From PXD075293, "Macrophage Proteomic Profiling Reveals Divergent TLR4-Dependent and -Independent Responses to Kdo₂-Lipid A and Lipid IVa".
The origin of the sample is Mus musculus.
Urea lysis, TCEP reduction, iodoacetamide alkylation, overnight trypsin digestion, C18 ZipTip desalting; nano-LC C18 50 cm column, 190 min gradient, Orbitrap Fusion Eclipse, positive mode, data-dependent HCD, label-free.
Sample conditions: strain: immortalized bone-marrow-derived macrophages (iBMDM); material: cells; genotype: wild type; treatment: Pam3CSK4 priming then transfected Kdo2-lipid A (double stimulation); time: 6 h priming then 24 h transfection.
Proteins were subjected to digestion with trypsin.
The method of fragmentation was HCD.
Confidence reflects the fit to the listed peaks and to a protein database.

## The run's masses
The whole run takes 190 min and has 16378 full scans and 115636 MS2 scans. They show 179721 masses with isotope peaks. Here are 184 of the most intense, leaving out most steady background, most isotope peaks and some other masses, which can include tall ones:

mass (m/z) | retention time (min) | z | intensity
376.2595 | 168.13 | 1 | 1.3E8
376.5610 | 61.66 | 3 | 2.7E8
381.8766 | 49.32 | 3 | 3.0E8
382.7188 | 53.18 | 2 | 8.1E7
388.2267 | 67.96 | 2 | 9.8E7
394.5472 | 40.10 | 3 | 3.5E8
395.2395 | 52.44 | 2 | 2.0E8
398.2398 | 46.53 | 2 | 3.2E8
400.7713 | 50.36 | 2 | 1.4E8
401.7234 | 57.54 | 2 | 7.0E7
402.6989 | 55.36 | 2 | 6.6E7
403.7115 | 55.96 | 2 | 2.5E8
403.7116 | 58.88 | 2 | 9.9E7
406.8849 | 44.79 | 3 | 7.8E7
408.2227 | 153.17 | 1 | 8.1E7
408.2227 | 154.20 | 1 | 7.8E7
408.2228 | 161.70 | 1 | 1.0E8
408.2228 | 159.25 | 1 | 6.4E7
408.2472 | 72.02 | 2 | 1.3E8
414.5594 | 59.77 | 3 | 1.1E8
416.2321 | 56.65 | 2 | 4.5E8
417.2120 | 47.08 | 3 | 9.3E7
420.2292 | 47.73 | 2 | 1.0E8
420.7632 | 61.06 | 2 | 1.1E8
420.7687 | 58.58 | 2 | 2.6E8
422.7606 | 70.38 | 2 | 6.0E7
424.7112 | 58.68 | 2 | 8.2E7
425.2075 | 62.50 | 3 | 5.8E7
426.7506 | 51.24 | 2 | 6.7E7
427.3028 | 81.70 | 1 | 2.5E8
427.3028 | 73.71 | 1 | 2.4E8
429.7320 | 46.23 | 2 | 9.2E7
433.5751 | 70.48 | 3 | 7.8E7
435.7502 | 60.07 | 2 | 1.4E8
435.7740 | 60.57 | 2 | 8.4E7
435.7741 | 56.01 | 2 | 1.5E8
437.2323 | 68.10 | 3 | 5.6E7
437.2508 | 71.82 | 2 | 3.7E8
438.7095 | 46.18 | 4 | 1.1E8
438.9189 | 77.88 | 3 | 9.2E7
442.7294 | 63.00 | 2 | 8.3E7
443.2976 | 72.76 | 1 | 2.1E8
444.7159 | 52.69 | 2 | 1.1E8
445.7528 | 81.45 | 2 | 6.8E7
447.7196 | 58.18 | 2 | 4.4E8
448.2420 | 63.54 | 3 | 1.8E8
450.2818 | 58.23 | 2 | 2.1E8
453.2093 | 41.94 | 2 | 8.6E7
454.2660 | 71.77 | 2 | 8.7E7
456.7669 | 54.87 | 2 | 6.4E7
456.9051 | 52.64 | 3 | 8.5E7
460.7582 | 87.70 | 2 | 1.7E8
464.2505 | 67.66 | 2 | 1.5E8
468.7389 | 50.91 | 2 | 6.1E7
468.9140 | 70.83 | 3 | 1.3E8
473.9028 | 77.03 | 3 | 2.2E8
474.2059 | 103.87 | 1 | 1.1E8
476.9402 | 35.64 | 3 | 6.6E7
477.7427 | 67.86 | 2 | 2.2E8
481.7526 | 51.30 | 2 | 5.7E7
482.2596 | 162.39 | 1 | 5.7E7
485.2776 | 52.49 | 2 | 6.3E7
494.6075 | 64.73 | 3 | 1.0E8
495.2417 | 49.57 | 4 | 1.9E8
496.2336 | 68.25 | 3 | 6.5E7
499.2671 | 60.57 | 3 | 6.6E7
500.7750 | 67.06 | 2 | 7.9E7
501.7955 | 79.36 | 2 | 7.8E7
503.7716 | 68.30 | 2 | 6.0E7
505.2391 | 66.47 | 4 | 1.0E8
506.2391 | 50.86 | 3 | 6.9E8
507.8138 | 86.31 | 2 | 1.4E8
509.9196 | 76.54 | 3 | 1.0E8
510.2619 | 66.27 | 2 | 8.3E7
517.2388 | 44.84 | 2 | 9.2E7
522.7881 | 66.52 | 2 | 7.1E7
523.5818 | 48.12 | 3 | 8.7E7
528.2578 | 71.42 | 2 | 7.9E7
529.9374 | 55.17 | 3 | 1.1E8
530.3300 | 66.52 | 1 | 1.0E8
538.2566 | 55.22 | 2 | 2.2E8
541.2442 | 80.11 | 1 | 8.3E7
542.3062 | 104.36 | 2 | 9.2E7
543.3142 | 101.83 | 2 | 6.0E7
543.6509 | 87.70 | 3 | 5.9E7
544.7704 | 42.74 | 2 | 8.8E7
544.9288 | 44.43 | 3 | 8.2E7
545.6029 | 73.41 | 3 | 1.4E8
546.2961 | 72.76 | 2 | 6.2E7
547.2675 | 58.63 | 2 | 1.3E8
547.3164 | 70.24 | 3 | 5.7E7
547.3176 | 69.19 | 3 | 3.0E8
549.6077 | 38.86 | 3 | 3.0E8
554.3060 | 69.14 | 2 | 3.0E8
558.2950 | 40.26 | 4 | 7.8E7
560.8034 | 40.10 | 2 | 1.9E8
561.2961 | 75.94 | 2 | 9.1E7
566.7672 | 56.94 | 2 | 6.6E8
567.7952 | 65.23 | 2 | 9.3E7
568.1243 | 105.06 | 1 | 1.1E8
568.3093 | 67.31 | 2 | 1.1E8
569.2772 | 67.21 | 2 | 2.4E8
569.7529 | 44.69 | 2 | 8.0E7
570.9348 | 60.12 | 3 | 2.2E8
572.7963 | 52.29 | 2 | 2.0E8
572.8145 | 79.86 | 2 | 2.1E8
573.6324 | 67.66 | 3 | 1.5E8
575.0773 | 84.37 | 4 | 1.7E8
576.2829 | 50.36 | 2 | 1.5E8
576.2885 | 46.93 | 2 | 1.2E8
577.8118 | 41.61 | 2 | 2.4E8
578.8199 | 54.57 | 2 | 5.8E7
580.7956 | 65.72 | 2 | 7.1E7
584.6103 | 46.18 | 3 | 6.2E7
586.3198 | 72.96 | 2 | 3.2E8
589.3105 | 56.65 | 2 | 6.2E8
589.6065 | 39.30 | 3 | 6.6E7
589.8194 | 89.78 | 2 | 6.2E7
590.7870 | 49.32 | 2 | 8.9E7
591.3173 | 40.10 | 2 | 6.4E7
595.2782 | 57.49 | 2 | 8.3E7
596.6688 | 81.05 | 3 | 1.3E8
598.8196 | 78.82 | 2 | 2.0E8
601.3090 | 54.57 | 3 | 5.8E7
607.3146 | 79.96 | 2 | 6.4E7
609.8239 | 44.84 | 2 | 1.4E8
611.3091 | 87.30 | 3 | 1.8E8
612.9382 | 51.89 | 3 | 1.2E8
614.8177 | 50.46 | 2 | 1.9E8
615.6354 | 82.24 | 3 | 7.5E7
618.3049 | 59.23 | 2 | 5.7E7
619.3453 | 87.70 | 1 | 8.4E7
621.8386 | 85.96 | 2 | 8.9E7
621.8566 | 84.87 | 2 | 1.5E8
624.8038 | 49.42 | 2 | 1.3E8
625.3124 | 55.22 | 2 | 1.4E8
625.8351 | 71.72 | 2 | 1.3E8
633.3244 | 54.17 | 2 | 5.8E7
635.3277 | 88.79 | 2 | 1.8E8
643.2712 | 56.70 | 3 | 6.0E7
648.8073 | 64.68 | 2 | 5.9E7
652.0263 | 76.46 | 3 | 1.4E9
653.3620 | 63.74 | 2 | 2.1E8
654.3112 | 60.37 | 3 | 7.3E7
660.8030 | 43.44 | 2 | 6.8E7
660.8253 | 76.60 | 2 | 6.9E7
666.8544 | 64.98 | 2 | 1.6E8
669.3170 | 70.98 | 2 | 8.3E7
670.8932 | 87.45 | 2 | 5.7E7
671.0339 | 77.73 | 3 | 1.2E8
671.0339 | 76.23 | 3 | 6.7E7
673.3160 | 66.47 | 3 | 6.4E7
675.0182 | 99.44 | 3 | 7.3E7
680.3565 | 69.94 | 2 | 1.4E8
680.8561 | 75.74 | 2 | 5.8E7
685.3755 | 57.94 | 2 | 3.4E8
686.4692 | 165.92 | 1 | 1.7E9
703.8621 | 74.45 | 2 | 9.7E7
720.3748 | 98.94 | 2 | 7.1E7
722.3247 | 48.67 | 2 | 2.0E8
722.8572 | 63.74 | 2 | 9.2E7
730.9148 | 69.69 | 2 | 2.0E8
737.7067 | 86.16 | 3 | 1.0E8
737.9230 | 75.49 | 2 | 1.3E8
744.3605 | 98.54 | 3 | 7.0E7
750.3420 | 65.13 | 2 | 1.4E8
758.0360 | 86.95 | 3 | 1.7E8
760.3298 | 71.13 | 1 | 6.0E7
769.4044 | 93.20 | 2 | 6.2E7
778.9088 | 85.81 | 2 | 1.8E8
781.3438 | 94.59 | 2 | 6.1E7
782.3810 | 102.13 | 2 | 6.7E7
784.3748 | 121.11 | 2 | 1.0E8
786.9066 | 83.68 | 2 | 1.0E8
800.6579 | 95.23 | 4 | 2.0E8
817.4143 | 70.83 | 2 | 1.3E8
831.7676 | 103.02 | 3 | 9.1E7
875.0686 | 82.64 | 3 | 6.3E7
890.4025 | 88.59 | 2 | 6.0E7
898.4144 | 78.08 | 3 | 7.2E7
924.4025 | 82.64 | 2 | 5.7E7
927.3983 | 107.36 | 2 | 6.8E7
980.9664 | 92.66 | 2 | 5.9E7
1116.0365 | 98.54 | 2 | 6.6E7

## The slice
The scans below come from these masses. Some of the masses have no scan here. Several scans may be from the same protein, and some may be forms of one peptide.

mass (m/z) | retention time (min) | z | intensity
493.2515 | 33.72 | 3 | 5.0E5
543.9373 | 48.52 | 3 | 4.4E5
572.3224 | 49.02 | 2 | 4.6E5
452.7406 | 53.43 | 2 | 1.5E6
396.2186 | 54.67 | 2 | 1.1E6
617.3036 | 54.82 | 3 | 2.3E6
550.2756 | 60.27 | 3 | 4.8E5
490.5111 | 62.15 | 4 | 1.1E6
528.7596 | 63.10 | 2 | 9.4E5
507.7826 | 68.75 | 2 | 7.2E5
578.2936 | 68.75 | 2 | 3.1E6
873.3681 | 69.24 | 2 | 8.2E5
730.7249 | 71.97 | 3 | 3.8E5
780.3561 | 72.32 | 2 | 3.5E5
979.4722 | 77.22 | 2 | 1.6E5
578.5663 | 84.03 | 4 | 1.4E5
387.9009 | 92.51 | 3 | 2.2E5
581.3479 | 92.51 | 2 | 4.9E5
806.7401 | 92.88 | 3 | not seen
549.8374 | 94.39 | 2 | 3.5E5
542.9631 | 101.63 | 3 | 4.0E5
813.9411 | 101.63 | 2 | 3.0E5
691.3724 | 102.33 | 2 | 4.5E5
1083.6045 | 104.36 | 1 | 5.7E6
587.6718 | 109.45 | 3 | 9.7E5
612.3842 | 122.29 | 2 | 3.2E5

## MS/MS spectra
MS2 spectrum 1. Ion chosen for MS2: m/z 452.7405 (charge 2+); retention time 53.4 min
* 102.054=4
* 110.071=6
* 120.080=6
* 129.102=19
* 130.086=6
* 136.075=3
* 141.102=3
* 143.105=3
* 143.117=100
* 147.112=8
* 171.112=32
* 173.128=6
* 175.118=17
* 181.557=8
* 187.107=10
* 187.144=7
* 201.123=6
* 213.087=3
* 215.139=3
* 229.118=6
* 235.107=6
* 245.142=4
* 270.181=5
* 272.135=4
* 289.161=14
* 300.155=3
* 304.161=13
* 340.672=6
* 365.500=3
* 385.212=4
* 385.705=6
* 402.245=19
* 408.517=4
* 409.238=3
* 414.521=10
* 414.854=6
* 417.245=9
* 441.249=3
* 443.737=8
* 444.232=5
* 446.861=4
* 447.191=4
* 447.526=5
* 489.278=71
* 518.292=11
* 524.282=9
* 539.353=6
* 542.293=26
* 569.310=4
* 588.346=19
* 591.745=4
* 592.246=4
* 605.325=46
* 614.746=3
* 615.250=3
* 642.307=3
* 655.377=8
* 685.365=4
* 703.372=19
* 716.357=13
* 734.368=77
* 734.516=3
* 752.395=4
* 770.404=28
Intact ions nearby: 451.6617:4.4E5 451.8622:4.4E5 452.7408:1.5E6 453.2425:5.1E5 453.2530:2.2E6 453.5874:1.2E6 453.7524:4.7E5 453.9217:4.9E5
Marked peaks:
143.12  a_2
734.37  y_6
605.33  y_5
171.11  b_2
175.12  y_1
304.16  y_2
716.36  y_6-H2O
518.29  y_4
417.25  y_3
443.74  precursor-H2O++
187.14  internal TL-CO
102.05  imm E
300.16  b_3
215.14  internal TL
Call: GIESTLER
Confidence in the match: confident
Protein: Eukaryotic translation initiation factor 4 gamma 1 (Eif4g1, Q6NZJ6)

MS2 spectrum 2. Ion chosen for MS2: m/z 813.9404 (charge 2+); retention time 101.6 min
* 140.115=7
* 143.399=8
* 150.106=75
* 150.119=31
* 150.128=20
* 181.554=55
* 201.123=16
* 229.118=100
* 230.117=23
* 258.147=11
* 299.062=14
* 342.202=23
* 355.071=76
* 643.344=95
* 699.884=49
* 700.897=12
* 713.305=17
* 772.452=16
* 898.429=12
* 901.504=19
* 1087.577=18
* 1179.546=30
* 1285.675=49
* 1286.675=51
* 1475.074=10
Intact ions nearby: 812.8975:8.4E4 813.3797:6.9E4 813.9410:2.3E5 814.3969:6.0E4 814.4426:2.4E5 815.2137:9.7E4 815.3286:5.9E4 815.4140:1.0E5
Marked peaks:
229.12  b_2
643.34  y_11++
1286.68  y_11 isotope
1285.68  y_11
699.88  y_12++
342.20  b_3
901.50  y_8
1087.58  y_9
772.45  y_7
201.12  a_2
258.15  y_2-NH3
Call: VELPTWEAEAIIQK
Confidence in the match: probable
Protein: Phosphatidylinositol 3,4,5-trisphosphate 5-phosphatase 1 (Inpp5d, Q9ES52)

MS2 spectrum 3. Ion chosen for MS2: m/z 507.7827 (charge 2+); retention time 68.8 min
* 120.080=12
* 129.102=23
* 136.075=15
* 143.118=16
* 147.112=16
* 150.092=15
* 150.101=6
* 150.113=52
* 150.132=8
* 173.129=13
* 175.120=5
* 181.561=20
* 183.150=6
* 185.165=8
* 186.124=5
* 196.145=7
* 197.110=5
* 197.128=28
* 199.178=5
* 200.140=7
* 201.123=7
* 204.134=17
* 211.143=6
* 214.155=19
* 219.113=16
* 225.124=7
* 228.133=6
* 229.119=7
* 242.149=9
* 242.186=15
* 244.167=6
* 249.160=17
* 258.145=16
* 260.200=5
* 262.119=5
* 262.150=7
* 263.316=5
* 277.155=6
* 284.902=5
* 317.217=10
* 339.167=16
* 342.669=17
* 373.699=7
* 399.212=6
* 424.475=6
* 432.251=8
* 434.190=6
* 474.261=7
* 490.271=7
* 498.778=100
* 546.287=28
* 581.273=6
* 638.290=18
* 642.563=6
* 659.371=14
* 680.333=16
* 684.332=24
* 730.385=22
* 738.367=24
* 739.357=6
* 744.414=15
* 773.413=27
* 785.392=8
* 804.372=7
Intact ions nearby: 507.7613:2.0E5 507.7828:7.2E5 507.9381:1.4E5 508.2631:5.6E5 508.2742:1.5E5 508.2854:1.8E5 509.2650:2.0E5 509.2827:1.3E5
Marked peaks:
498.78  precursor-H2O++
546.29  y_5
773.41  y_7
129.10  y_1-H2O
214.16  a_2
204.13  y_2
339.17  b_3-NH3
147.11  y_1
680.33  b_6-H2O
659.37  y_6
317.22  y_3
242.15  b_2
225.12  b_2-NH3
186.12  y_2-H2O
Call: QINLNDLGK
Confidence in the match: confident
Protein: Prolyl-tRNA synthetase associated domain-containing protein 1 (Prorsd1, Q9D820)

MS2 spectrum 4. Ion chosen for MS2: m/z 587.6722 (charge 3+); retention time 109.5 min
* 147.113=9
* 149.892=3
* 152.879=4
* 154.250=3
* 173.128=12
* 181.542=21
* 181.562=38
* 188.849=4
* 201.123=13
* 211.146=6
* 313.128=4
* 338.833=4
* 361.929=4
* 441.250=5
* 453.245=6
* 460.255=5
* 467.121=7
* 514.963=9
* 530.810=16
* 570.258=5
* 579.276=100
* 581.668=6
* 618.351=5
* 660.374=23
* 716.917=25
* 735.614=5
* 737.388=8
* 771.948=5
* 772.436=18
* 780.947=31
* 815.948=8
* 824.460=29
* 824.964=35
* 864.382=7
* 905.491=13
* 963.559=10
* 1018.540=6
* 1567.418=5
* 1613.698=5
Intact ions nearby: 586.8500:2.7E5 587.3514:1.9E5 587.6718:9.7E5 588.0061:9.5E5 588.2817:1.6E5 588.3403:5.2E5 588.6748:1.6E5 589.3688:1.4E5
Marked peaks:
824.96  y_15++ isotope
780.95  y_14++
824.46  y_15++
716.92  y_13++
660.37  y_12++
772.44  y_14-NH3++
201.12  b_2
905.49  y_8
173.13  a_2
147.11  y_1
815.95  y_15-NH3++
453.25  y_8++
581.67  precursor-H2O+++
618.35  y_5
771.95  y_14-H2O++
Call: LSQLTSLLSSIEDKVK
Confidence in the match: probable
Protein: Phosphatidylinositol 3,4,5-trisphosphate 5-phosphatase 1 (Inpp5d, Q9ES52)

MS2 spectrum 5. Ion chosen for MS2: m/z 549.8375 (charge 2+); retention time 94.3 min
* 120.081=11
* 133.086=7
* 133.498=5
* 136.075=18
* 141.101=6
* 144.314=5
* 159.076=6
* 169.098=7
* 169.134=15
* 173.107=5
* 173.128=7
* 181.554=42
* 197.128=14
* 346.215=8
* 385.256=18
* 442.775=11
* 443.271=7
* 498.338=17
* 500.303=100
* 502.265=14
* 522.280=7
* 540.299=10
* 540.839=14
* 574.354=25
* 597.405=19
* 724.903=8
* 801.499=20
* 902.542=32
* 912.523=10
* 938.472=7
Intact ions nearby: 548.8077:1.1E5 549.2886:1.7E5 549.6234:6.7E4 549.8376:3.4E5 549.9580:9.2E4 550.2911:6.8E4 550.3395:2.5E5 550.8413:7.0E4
Marked peaks:
500.30  y_9++
902.54  y_8
801.50  y_7
597.41  y_5
385.26  y_3
498.34  y_4
169.13  a_2
197.13  b_2
502.27  b_5
120.08  imm F
442.78  y_8-H2O++
159.08  internal TG
Call: VPTGFVLPIR
Confidence in the match: confident
Protein: C-1-tetrahydrofolate synthase, cytoplasmic (Mthfd1, Q922D8)

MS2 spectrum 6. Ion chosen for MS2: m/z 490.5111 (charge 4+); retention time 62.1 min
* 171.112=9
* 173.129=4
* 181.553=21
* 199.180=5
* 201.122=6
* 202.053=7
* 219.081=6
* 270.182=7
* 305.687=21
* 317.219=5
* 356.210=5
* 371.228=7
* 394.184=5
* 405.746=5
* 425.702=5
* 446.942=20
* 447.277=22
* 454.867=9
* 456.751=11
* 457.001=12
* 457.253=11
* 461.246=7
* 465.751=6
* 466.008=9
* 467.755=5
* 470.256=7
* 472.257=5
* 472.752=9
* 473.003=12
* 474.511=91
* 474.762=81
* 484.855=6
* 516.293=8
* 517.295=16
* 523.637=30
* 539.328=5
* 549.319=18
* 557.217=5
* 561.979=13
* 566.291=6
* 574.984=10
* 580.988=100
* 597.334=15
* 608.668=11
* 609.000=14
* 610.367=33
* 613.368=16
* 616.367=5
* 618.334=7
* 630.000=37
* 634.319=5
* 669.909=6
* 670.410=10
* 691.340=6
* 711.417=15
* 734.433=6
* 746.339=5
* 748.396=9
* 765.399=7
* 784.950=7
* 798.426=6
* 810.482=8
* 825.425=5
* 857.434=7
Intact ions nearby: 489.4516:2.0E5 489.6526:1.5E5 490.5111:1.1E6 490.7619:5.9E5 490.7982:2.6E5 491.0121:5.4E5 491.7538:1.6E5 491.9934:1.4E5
Marked peaks:
580.99  y_16+++
474.51  precursor-CH4SO++++
474.76  precursor-CH4SO++++ isotope
630.00  y_17+++
523.64  y_14+++
447.28  y_12+++ isotope
446.94  y_12+++
549.32  y_10++
613.37  y_11++
561.98  y_15+++
473.00  y_17++++ isotope
670.41  y_12++ isotope
472.75  y_17++++
784.95  y_14++
857.43  b_16++
371.23  internal EIK
669.91  y_12++
734.43  y_13++
219.08  b_2
317.22  y_3
557.22  b_6-CH4SO
Call: AM[Oxidation]GDTEIKDGERLPLAVK
Confidence in the match: confident
Protein: Coatomer subunit beta' (Copb2, O55029)

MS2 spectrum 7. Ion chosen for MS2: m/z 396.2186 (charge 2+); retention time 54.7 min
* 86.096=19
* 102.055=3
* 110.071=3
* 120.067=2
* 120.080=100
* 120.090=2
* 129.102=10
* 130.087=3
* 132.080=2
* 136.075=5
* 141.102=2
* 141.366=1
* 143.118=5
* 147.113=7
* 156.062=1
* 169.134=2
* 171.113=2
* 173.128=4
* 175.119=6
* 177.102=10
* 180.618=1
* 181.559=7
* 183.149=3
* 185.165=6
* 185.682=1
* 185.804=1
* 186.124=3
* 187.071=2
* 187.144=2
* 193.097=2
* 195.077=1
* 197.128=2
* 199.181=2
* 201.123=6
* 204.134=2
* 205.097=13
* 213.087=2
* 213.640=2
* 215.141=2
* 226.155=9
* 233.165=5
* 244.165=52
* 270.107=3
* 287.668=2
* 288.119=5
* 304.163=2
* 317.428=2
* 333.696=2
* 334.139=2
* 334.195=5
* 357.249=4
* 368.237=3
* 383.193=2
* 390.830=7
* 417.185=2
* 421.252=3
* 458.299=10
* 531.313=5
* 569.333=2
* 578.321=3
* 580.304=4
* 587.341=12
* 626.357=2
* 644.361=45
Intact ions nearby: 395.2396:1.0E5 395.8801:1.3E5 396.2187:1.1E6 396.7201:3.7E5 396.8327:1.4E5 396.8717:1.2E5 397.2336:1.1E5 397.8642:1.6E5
Marked peaks:
120.08  imm F
244.17  y_2
644.36  y_6
86.10  imm L/I
205.10  b_2
587.34  y_5
177.10  a_2
458.30  y_4
129.10  y_1-H2O
226.16  y_2-H2O
147.11  y_1
288.12  internal GET
357.25  y_3
130.09  y_1-NH3
102.06  imm E
270.11  internal GET-H2O
334.14  b_3
569.33  y_5-H2O
187.07  internal GE
Call: FGETLPK
Confidence in the match: confident
Protein: Phosphatidylinositol 3,4,5-trisphosphate 5-phosphatase 1 (Inpp5d, Q9ES52)

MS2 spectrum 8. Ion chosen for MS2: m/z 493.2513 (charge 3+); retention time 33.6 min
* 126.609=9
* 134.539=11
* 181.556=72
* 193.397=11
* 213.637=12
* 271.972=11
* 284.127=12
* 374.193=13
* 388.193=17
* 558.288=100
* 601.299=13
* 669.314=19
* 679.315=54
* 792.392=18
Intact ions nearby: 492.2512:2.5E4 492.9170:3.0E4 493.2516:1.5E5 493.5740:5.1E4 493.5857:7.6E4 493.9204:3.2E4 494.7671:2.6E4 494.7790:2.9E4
Marked peaks:
558.29  y_5
679.32  b_6
669.31  y_6-NH3
792.39  b_7
388.19  b_7-NH3++
284.13  internal PGE
Call: IHNAENIQPGEQK
Confidence in the match: probable
Protein: Eukaryotic translation initiation factor 4 gamma 1 (Eif4g1, Q6NZJ6)

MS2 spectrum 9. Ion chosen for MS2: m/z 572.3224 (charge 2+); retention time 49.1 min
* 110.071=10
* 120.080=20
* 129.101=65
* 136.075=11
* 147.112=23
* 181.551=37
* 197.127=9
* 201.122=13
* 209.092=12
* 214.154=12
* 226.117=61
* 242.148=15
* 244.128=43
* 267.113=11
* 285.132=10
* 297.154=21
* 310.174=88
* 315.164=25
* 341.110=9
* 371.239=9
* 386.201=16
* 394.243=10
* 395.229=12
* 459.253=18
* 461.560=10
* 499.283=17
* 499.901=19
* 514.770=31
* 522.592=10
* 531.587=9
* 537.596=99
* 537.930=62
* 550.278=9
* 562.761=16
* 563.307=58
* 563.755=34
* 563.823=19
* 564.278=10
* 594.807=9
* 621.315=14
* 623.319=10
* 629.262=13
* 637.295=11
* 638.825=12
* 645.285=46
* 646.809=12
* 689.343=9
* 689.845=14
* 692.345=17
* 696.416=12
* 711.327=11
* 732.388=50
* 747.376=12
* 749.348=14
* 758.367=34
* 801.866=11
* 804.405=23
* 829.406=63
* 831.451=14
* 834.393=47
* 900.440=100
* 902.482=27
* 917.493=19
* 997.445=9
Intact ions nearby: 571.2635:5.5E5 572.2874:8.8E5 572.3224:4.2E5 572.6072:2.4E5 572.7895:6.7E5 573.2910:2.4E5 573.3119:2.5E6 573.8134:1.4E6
Marked peaks:
129.10  y_1-H2O
563.31  precursor-H2O++
732.39  y_7
902.48  y_9
147.11  y_1
459.25  y_4
499.28  b_5
242.15  b_2
831.45  y_8
214.15  a_2
395.23  b_4-NH3
394.24  b_4-H2O
Call: QIAVSSVPSQK
Confidence in the match: confident
Protein: 2'-5'-oligoadenylate synthase 2 (Oas2, E9Q9A9)

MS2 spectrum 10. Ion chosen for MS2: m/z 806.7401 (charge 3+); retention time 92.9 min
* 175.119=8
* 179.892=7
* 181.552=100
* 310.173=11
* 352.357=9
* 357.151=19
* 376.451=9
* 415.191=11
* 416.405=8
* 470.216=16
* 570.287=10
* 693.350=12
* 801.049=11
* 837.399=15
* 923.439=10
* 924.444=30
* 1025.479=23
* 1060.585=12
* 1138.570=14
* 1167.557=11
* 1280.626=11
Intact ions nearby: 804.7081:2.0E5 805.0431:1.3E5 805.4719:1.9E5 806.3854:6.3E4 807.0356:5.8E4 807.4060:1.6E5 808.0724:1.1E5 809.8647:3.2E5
Marked peaks:
1025.48  y_9
837.40  y_7
1138.57  y_10
1167.56  b_10
923.44  b_8
Call: C[Carbamidomethyl]IAVHP[Oxidation]TQPFILTSSDDM[Oxidation]LIK
Confidence in the match: unlikely
Other candidates: C[Carbamidomethyl]IAVH[Oxidation]PTQPFILTSSDDM[Oxidation]LIK - unlikely
The fragments leave the site open.
Protein: Coatomer subunit beta' (Copb2, O55029), if the peptide is right

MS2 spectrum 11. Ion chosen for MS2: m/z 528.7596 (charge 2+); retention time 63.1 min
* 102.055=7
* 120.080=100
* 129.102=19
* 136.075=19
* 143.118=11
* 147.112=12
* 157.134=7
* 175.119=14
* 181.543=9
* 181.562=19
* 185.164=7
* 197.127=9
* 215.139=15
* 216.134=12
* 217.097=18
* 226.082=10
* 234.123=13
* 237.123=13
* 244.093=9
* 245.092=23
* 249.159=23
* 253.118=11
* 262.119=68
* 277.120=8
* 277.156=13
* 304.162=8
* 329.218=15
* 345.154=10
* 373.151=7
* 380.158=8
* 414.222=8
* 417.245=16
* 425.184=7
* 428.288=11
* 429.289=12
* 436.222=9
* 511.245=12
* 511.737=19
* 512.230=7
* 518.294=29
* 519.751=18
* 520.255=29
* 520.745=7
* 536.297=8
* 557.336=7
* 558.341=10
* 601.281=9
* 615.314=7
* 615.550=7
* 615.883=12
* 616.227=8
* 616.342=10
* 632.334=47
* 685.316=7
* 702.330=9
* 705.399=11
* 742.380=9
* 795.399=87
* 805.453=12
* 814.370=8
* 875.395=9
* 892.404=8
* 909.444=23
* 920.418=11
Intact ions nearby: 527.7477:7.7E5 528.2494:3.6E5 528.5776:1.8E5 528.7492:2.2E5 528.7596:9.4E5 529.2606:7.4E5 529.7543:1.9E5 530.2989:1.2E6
Marked peaks:
120.08  imm F
795.40  y_6
262.12  b_2
632.33  y_5
518.29  y_4
245.09  b_2-NH3
909.44  y_7
136.08  imm Y
519.75  precursor-H2O++
417.25  y_3
215.14  internal TL
175.12  y_1
234.12  a_2
197.13  internal TL-H2O
304.16  y_2
615.31  y_5-NH3
102.06  imm E
425.18  b_3
Call: FNYNTLER
Confidence in the match: confident
Protein: Coatomer subunit beta' (Copb2, O55029)

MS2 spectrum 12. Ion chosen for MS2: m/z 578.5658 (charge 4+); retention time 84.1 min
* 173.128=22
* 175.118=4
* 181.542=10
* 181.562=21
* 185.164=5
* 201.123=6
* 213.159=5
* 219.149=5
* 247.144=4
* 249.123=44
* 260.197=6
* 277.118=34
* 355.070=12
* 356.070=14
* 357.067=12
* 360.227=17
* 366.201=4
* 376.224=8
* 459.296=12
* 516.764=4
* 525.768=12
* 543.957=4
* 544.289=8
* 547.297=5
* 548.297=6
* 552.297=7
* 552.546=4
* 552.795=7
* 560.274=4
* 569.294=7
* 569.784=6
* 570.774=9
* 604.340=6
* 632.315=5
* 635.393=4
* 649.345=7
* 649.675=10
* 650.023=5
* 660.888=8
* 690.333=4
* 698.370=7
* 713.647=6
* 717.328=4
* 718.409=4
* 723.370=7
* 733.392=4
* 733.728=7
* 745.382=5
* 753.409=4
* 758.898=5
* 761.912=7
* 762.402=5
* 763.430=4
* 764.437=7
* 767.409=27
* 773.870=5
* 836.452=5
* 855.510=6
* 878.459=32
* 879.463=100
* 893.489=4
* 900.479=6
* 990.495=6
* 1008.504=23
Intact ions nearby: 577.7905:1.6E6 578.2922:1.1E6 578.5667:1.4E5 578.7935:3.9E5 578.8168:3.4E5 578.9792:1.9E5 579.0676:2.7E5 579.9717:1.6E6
Marked peaks:
660.89  y_11++
552.80  b_9++
733.73  y_18+++ isotope
761.91  y_13++
604.34  y_10++
733.39  y_18+++
718.41  y_12++
753.41  y_13-NH3++
175.12  y_1
Call: IKQQQYSDLLAHDQLLLER
Confidence in the match: probable
Protein: Phosphatidylinositol 3,4,5-trisphosphate 5-phosphatase 1 (Inpp5d, Q9ES52)

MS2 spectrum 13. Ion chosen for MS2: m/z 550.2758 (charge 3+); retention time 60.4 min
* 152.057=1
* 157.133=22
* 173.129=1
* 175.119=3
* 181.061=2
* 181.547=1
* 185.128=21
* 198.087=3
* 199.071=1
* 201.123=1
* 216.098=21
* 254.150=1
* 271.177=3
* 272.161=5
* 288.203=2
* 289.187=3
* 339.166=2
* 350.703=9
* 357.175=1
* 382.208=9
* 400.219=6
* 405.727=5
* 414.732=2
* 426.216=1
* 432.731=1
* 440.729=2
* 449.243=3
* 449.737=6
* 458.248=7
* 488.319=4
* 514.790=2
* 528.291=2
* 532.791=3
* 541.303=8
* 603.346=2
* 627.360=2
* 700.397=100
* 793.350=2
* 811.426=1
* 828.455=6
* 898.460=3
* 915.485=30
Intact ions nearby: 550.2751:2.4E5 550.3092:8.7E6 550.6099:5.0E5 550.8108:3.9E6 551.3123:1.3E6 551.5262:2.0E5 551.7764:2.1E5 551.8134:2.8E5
Marked peaks:
271.18  y_2-NH3
175.12  y_1
288.20  y_2
793.35  y_6
528.29  b_4
627.36  b_5
Call: KNWVVTGADDM[Oxidation]QIR
Confidence in the match: probable
Protein: Coatomer subunit beta' (Copb2, O55029)
Probably co-isolated: ALSQPDTVLR/2 at m/z 550.31, with b_2 185.13, b_3 272.16, b_4 400.22, y_4 488.32, y_5 603.35, y_6 700.40, y_7 828.46, y_8 915.49

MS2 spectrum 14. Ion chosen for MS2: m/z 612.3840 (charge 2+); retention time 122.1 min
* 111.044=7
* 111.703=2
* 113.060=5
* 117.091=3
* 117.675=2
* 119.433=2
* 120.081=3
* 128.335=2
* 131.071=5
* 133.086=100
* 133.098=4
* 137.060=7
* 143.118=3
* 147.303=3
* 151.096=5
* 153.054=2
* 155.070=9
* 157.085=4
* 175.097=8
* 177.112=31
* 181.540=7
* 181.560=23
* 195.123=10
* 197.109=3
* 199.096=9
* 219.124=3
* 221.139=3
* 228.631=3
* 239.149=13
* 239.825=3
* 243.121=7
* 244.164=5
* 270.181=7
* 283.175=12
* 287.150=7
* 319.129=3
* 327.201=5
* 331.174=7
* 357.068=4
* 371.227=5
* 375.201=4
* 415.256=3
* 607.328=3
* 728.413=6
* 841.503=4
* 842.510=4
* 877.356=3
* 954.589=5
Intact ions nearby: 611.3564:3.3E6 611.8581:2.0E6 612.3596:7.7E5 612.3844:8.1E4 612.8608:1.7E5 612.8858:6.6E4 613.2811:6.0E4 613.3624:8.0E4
Marked peaks:
270.18  b_3
728.41  y_6
954.59  y_8
244.16  y_2
842.51  y_7 isotope
841.50  y_7
143.12  a_2
Call: GIVLLEELLPK
Confidence in the match: probable
Protein: Mitochondrial fission 1 protein (Fis1, Q9CQ92)

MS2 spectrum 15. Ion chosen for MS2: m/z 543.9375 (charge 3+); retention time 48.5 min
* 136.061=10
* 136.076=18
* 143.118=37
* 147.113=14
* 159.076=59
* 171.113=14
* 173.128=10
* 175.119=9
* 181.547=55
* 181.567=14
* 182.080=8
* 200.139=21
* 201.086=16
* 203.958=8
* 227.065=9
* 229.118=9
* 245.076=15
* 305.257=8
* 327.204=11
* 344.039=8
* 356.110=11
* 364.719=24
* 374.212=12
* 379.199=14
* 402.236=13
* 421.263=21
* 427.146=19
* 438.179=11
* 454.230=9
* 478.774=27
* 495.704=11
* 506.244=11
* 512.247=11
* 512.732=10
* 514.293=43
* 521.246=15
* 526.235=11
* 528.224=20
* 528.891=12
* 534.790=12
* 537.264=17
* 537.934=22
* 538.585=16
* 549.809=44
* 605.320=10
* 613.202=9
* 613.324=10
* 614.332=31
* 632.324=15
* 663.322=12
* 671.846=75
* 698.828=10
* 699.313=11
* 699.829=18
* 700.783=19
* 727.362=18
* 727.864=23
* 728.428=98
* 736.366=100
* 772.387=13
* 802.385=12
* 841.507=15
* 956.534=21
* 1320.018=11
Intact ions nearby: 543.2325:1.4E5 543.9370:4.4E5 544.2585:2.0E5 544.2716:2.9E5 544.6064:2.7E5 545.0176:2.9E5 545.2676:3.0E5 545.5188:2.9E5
Marked peaks: no ion series assigned
Call: unassigned

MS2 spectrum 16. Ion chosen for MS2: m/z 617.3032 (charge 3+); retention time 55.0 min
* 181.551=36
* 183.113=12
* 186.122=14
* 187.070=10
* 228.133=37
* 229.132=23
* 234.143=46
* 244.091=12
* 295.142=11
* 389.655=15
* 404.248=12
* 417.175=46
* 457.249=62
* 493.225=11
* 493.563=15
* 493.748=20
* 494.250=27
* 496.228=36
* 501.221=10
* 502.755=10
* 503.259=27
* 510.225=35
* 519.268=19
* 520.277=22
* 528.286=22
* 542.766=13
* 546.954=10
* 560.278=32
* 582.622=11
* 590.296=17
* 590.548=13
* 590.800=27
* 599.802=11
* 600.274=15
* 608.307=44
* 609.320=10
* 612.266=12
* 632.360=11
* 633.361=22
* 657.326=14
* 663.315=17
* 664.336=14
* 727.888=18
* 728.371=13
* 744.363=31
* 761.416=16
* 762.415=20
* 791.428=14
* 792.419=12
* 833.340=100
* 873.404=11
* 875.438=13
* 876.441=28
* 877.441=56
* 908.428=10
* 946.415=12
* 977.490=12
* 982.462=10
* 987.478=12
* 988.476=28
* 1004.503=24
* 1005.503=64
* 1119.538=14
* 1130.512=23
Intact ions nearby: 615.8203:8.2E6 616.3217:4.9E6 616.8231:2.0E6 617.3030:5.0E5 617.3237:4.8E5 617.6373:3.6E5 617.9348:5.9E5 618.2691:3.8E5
Marked peaks:
457.25  y_4
560.28  b_4-NH3
744.36  y_7
229.13  y_4++
528.29  y_5
791.43  b_6
657.33  y_6
977.49  b_8
873.40  y_8
Call: K[Carbamidomethyl]VEYTLGEESEAPGQR
Confidence in the match: unlikely
Other candidates: KVEYTLGE[Carbamidomethyl]ESEAPGQR - unlikely
The fragments leave the site open.
Protein: Eukaryotic translation initiation factor 4 gamma 1 (Eif4g1, Q6NZJ6), if the peptide is right

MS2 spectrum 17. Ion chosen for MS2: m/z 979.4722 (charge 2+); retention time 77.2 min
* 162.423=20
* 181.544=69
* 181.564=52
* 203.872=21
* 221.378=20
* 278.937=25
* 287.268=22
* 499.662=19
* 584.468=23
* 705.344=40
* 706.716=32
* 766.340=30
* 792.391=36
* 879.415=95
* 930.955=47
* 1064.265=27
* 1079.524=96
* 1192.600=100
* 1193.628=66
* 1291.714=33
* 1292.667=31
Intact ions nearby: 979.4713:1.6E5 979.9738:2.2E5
Marked peaks:
1192.60  y_12
1079.52  b_10
879.42  b_8
705.34  y_7
792.39  y_8
766.34  b_7
Call: ADESTYVLVTSSGSGVTER
Confidence in the match: probable
Protein: Interferon-induced helicase C domain-containing protein 1 (Ifih1, Q8R5F7)

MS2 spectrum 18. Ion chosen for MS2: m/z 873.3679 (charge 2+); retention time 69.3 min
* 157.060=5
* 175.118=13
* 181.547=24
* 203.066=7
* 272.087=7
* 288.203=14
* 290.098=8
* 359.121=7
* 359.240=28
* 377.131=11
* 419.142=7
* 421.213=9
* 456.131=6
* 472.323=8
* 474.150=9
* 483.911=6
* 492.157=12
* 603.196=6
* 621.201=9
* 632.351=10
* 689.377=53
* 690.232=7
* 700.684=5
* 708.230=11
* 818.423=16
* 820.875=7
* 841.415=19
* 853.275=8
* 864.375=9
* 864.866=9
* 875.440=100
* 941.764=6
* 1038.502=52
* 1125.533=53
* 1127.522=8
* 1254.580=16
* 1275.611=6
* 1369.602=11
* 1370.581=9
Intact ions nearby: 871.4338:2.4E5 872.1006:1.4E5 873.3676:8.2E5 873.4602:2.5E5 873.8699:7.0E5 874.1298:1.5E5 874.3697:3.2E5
Marked peaks:
875.44  y_8
1125.53  y_10
689.38  y_6
1038.50  y_9
359.24  y_3
818.42  y_7
1254.58  y_11
288.20  y_2
175.12  y_1
492.16  b_5
1369.60  y_12
377.13  b_4
708.23  b_7
632.35  y_5
474.15  b_5-H2O
621.20  b_6
290.10  b_3
472.32  y_4
853.28  b_8-H2O
203.07  internal SD
359.12  b_4-H2O
419.14  internal SDES
272.09  b_3-H2O
603.20  b_6-H2O
157.06  b_2-H2O
Call: SSDSDESYGEGC[Carbamidomethyl]IALR
Confidence in the match: confident
Protein: Phosphatidylinositol 3,4,5-trisphosphate 5-phosphatase 1 (Inpp5d, Q9ES52)

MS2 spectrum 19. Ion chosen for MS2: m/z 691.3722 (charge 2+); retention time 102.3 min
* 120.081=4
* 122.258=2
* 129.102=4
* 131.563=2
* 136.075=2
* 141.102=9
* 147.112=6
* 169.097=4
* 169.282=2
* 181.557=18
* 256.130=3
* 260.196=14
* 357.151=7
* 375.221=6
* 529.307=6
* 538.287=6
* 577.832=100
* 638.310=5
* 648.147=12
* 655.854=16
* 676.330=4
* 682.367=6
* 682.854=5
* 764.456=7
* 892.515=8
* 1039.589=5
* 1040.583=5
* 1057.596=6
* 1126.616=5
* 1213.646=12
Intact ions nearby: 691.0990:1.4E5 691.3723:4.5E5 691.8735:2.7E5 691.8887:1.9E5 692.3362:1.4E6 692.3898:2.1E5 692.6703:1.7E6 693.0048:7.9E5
Marked peaks:
655.85  y_11++
260.20  y_2
1213.65  y_10
141.10  a_2
892.52  y_7
764.46  y_6
147.11  y_1
682.37  precursor-H2O++
538.29  y_4
375.22  y_3
1126.62  y_9
682.85  precursor-NH3++
1039.59  y_8
129.10  y_1-H2O
120.08  imm F
169.10  b_2
256.13  b_3
136.08  imm Y
Call: APSSFQLLYDLK
Confidence in the match: confident
Protein: C-1-tetrahydrofolate synthase, cytoplasmic (Mthfd1, Q922D8)

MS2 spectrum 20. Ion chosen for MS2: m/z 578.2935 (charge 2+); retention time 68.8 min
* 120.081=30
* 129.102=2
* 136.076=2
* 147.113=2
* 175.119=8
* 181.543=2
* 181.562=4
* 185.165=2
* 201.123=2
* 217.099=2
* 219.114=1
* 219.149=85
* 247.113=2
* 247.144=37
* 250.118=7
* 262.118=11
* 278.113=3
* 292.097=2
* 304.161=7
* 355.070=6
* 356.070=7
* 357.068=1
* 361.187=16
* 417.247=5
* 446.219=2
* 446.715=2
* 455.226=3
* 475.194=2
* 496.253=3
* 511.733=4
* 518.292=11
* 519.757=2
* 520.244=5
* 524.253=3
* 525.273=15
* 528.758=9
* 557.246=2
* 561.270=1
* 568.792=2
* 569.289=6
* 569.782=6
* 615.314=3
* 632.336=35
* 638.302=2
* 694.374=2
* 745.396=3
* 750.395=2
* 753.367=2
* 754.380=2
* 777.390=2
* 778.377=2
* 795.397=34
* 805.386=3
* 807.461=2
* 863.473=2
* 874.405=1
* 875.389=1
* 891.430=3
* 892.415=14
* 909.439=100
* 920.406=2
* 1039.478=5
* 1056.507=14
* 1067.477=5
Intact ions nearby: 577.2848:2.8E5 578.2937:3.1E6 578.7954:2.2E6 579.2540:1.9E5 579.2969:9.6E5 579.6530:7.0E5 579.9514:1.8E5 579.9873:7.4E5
Against scan 11, the neutral mass is about 99.07 Da heavier. Recurring here: scan 11's y_1, y_2, y_3, y_4, y_5, y_6 and y_7. Shifted by that mass: that scan's b_2 to 361.19 (b_3 here), b_3 to 524.25 (b_4 here).
Marked peaks:
909.44  y_7
219.15  a_2
247.14  b_2
632.34  y_5
795.40  y_6
120.08  imm F
361.19  b_3
1056.51  y_8
892.42  y_7-NH3
262.12  internal FN
518.29  y_4
528.76  y_8++
175.12  y_1
250.12  internal NY-CO
304.16  y_2
569.78  precursor-NH3++
569.29  precursor-H2O++
1039.48  y_8-NH3
520.24  y_8-NH3++
417.25  y_3
615.31  y_5-NH3
496.25  a_4
278.11  internal NY
455.23  y_7++
524.25  b_4
891.43  y_7-H2O
778.38  y_6-NH3
446.72  y_7-NH3++
136.08  imm Y
446.22  y_7-H2O++
519.76  y_8-H2O++
777.39  y_6-H2O
Call: VFNYNTLER
Confidence in the match: confident
Protein: Coatomer subunit beta' (Copb2, O55029)

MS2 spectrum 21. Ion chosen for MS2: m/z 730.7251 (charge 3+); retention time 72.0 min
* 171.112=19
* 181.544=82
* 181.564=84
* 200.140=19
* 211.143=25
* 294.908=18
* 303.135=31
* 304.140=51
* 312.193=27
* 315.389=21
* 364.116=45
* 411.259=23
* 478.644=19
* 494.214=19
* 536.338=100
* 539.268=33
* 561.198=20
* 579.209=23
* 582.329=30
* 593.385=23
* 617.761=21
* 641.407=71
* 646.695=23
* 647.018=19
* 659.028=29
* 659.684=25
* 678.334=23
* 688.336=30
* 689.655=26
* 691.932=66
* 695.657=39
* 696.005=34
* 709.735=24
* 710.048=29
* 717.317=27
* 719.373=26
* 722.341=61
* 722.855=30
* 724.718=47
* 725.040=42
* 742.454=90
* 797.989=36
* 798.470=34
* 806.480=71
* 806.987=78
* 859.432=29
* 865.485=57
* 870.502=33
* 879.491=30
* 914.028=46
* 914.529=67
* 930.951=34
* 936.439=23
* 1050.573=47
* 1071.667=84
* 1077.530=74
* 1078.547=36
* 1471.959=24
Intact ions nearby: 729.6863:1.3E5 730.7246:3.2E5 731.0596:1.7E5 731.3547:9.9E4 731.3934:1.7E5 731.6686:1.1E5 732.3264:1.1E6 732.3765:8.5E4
Marked peaks:
536.34  y_10++
742.45  y_14++
1071.67  y_10
806.99  y_15++ isotope
806.48  y_15++
641.41  y_12++
914.53  y_17++ isotope
691.93  y_13++
724.72  precursor-H2O+++
914.03  y_17++
364.12  b_3
870.50  y_16++
312.19  internal TPI
579.21  b_5
561.20  b_5-H2O
Call: SEM[Oxidation]SQQTTPIPAPRPPLPVK
Confidence in the match: probable
Protein: Phosphatidylinositol 3,4,5-trisphosphate 5-phosphatase 1 (Inpp5d, Q9ES52)

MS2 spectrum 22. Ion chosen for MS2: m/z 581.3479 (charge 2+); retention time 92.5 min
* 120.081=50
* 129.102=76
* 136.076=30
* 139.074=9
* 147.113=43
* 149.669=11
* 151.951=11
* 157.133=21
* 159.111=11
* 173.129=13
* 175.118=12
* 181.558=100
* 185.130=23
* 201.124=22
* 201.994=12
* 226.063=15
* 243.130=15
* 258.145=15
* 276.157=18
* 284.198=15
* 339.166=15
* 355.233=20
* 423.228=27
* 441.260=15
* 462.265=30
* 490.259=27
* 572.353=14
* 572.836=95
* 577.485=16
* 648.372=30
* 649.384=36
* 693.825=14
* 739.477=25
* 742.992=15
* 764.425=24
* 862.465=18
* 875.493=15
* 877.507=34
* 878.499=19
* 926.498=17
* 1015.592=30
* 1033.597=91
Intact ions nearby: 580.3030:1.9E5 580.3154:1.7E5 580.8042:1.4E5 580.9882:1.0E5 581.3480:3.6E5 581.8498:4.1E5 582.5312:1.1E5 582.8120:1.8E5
Marked peaks:
572.84  precursor-NH3++
1033.60  y_9
129.10  y_1-H2O
120.08  imm F
147.11  y_1
649.38  y_5
877.51  y_7
1015.59  b_9
423.23  y_3
739.48  b_7
764.43  y_6
276.16  y_2
258.15  y_2-H2O
572.35  precursor-H2O++
Call: KGVIDLIFEK
Confidence in the match: confident
Protein: Eukaryotic translation initiation factor 4 gamma 1 (Eif4g1, Q6NZJ6)

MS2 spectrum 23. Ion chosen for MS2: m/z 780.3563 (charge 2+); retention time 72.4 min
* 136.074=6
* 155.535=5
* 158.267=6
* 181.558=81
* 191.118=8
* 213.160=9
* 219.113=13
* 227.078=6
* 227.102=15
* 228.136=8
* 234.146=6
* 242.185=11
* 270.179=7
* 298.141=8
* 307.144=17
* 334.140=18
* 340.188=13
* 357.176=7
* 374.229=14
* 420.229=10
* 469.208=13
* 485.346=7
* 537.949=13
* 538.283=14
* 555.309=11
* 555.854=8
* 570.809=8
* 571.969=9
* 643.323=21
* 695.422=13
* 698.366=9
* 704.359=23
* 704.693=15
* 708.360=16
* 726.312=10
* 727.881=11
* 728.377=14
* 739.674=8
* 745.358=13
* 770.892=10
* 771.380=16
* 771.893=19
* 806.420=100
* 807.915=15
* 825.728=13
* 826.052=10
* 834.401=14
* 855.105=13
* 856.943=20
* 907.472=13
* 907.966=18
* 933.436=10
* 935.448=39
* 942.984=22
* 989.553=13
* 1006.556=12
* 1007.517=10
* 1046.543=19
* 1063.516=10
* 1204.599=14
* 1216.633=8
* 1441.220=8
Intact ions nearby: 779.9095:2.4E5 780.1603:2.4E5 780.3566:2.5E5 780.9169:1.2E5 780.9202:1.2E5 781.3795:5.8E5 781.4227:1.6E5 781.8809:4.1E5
Marked peaks:
935.45  y_8
334.14  b_3
307.14  y_2
834.40  y_7
219.11  b_2
726.31  b_6
1063.52  y_9
420.23  y_3
191.12  a_2
136.07  imm Y
Call: FADYQTN[Deamidated]GEIIC[Carbamidomethyl]K
Confidence in the match: probable
Protein: Interferon-induced helicase C domain-containing protein 1 (Ifih1, Q8R5F7)

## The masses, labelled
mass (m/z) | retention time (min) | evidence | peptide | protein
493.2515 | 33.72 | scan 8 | IHNAENIQPGEQK | Eif4g1
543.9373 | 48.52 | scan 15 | unknown | -
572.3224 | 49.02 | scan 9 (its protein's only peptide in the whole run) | QIAVSSVPSQK | Oas2 (rests on one peptide)
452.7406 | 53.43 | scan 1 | GIESTLER | Eif4g1
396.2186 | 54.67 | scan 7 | FGETLPK | Inpp5d
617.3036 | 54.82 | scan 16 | K[Carbamidomethyl]VEYTLGEESEAPGQR (only a guess) | Eif4g1, if the peptide is right
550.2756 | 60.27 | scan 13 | KNWVVTGADDM[Oxidation]QIR | Copb2
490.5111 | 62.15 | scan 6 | AM[Oxidation]GDTEIKDGERLPLAVK | Copb2
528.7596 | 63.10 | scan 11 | FNYNTLER | Copb2
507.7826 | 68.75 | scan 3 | QINLNDLGK | Prorsd1
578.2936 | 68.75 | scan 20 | VFNYNTLER | Copb2
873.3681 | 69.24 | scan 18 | SSDSDESYGEGC[Carbamidomethyl]IALR | Inpp5d
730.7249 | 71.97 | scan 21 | SEM[Oxidation]SQQTTPIPAPRPPLPVK | Inpp5d
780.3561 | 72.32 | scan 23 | FADYQTN[Deamidated]GEIIC[Carbamidomethyl]K | Ifih1
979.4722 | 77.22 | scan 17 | ADESTYVLVTSSGSGVTER | Ifih1
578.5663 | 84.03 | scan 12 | IKQQQYSDLLAHDQLLLER | Inpp5d
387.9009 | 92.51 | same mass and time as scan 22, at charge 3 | KGVIDLIFEK | Eif4g1
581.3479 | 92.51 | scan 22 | KGVIDLIFEK | Eif4g1
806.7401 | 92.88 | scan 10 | C[Carbamidomethyl]IAVHP[Oxidation]TQPFILTSSDDM[Oxidation]LIK (only a guess) | Copb2, if the peptide is right
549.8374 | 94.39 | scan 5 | VPTGFVLPIR | Mthfd1
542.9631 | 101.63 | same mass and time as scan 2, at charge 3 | VELPTWEAEAIIQK | Inpp5d
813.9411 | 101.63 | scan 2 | VELPTWEAEAIIQK | Inpp5d
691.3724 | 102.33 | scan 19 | APSSFQLLYDLK | Mthfd1
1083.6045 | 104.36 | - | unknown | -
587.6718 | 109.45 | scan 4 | LSQLTSLLSSIEDKVK | Inpp5d
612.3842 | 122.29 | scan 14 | GIVLLEELLPK | Fis1

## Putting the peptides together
- Scans 1, 8 and 22: 3 peptides of Eukaryotic translation initiation factor 4 gamma 1 (Eif4g1, Q6NZJ6). These scans cover residues 585-597, 799-808 and 1282-1289 of its 1600 residues. Scan 16 may belong here too.
- Scans 2, 4, 7, 12, 18 and 21: 6 peptides of Phosphatidylinositol 3,4,5-trisphosphate 5-phosphatase 1 (Inpp5d, Q9ES52). These scans cover residues 268-283, 595-627, 783-789, 811-826 and 1132-1151 of its 1191 residues.
- Scans 5 and 19: 2 peptides of C-1-tetrahydrofolate synthase, cytoplasmic (Mthfd1, Q922D8). These scans cover residues 808-819 and 880-889 of its 935 residues.
- Scans 6, 11, 13 and 20: 4 peptides of Coatomer subunit beta' (Copb2, O55029). These scans cover residues 69-91 and 329-346 of its 905 residues. Scan 10 may belong here too.
- Scans 17 and 23: 2 peptides of Interferon-induced helicase C domain-containing protein 1 (Ifih1, Q8R5F7). These scans cover residues 825-843 and 951-963 of its 1025 residues.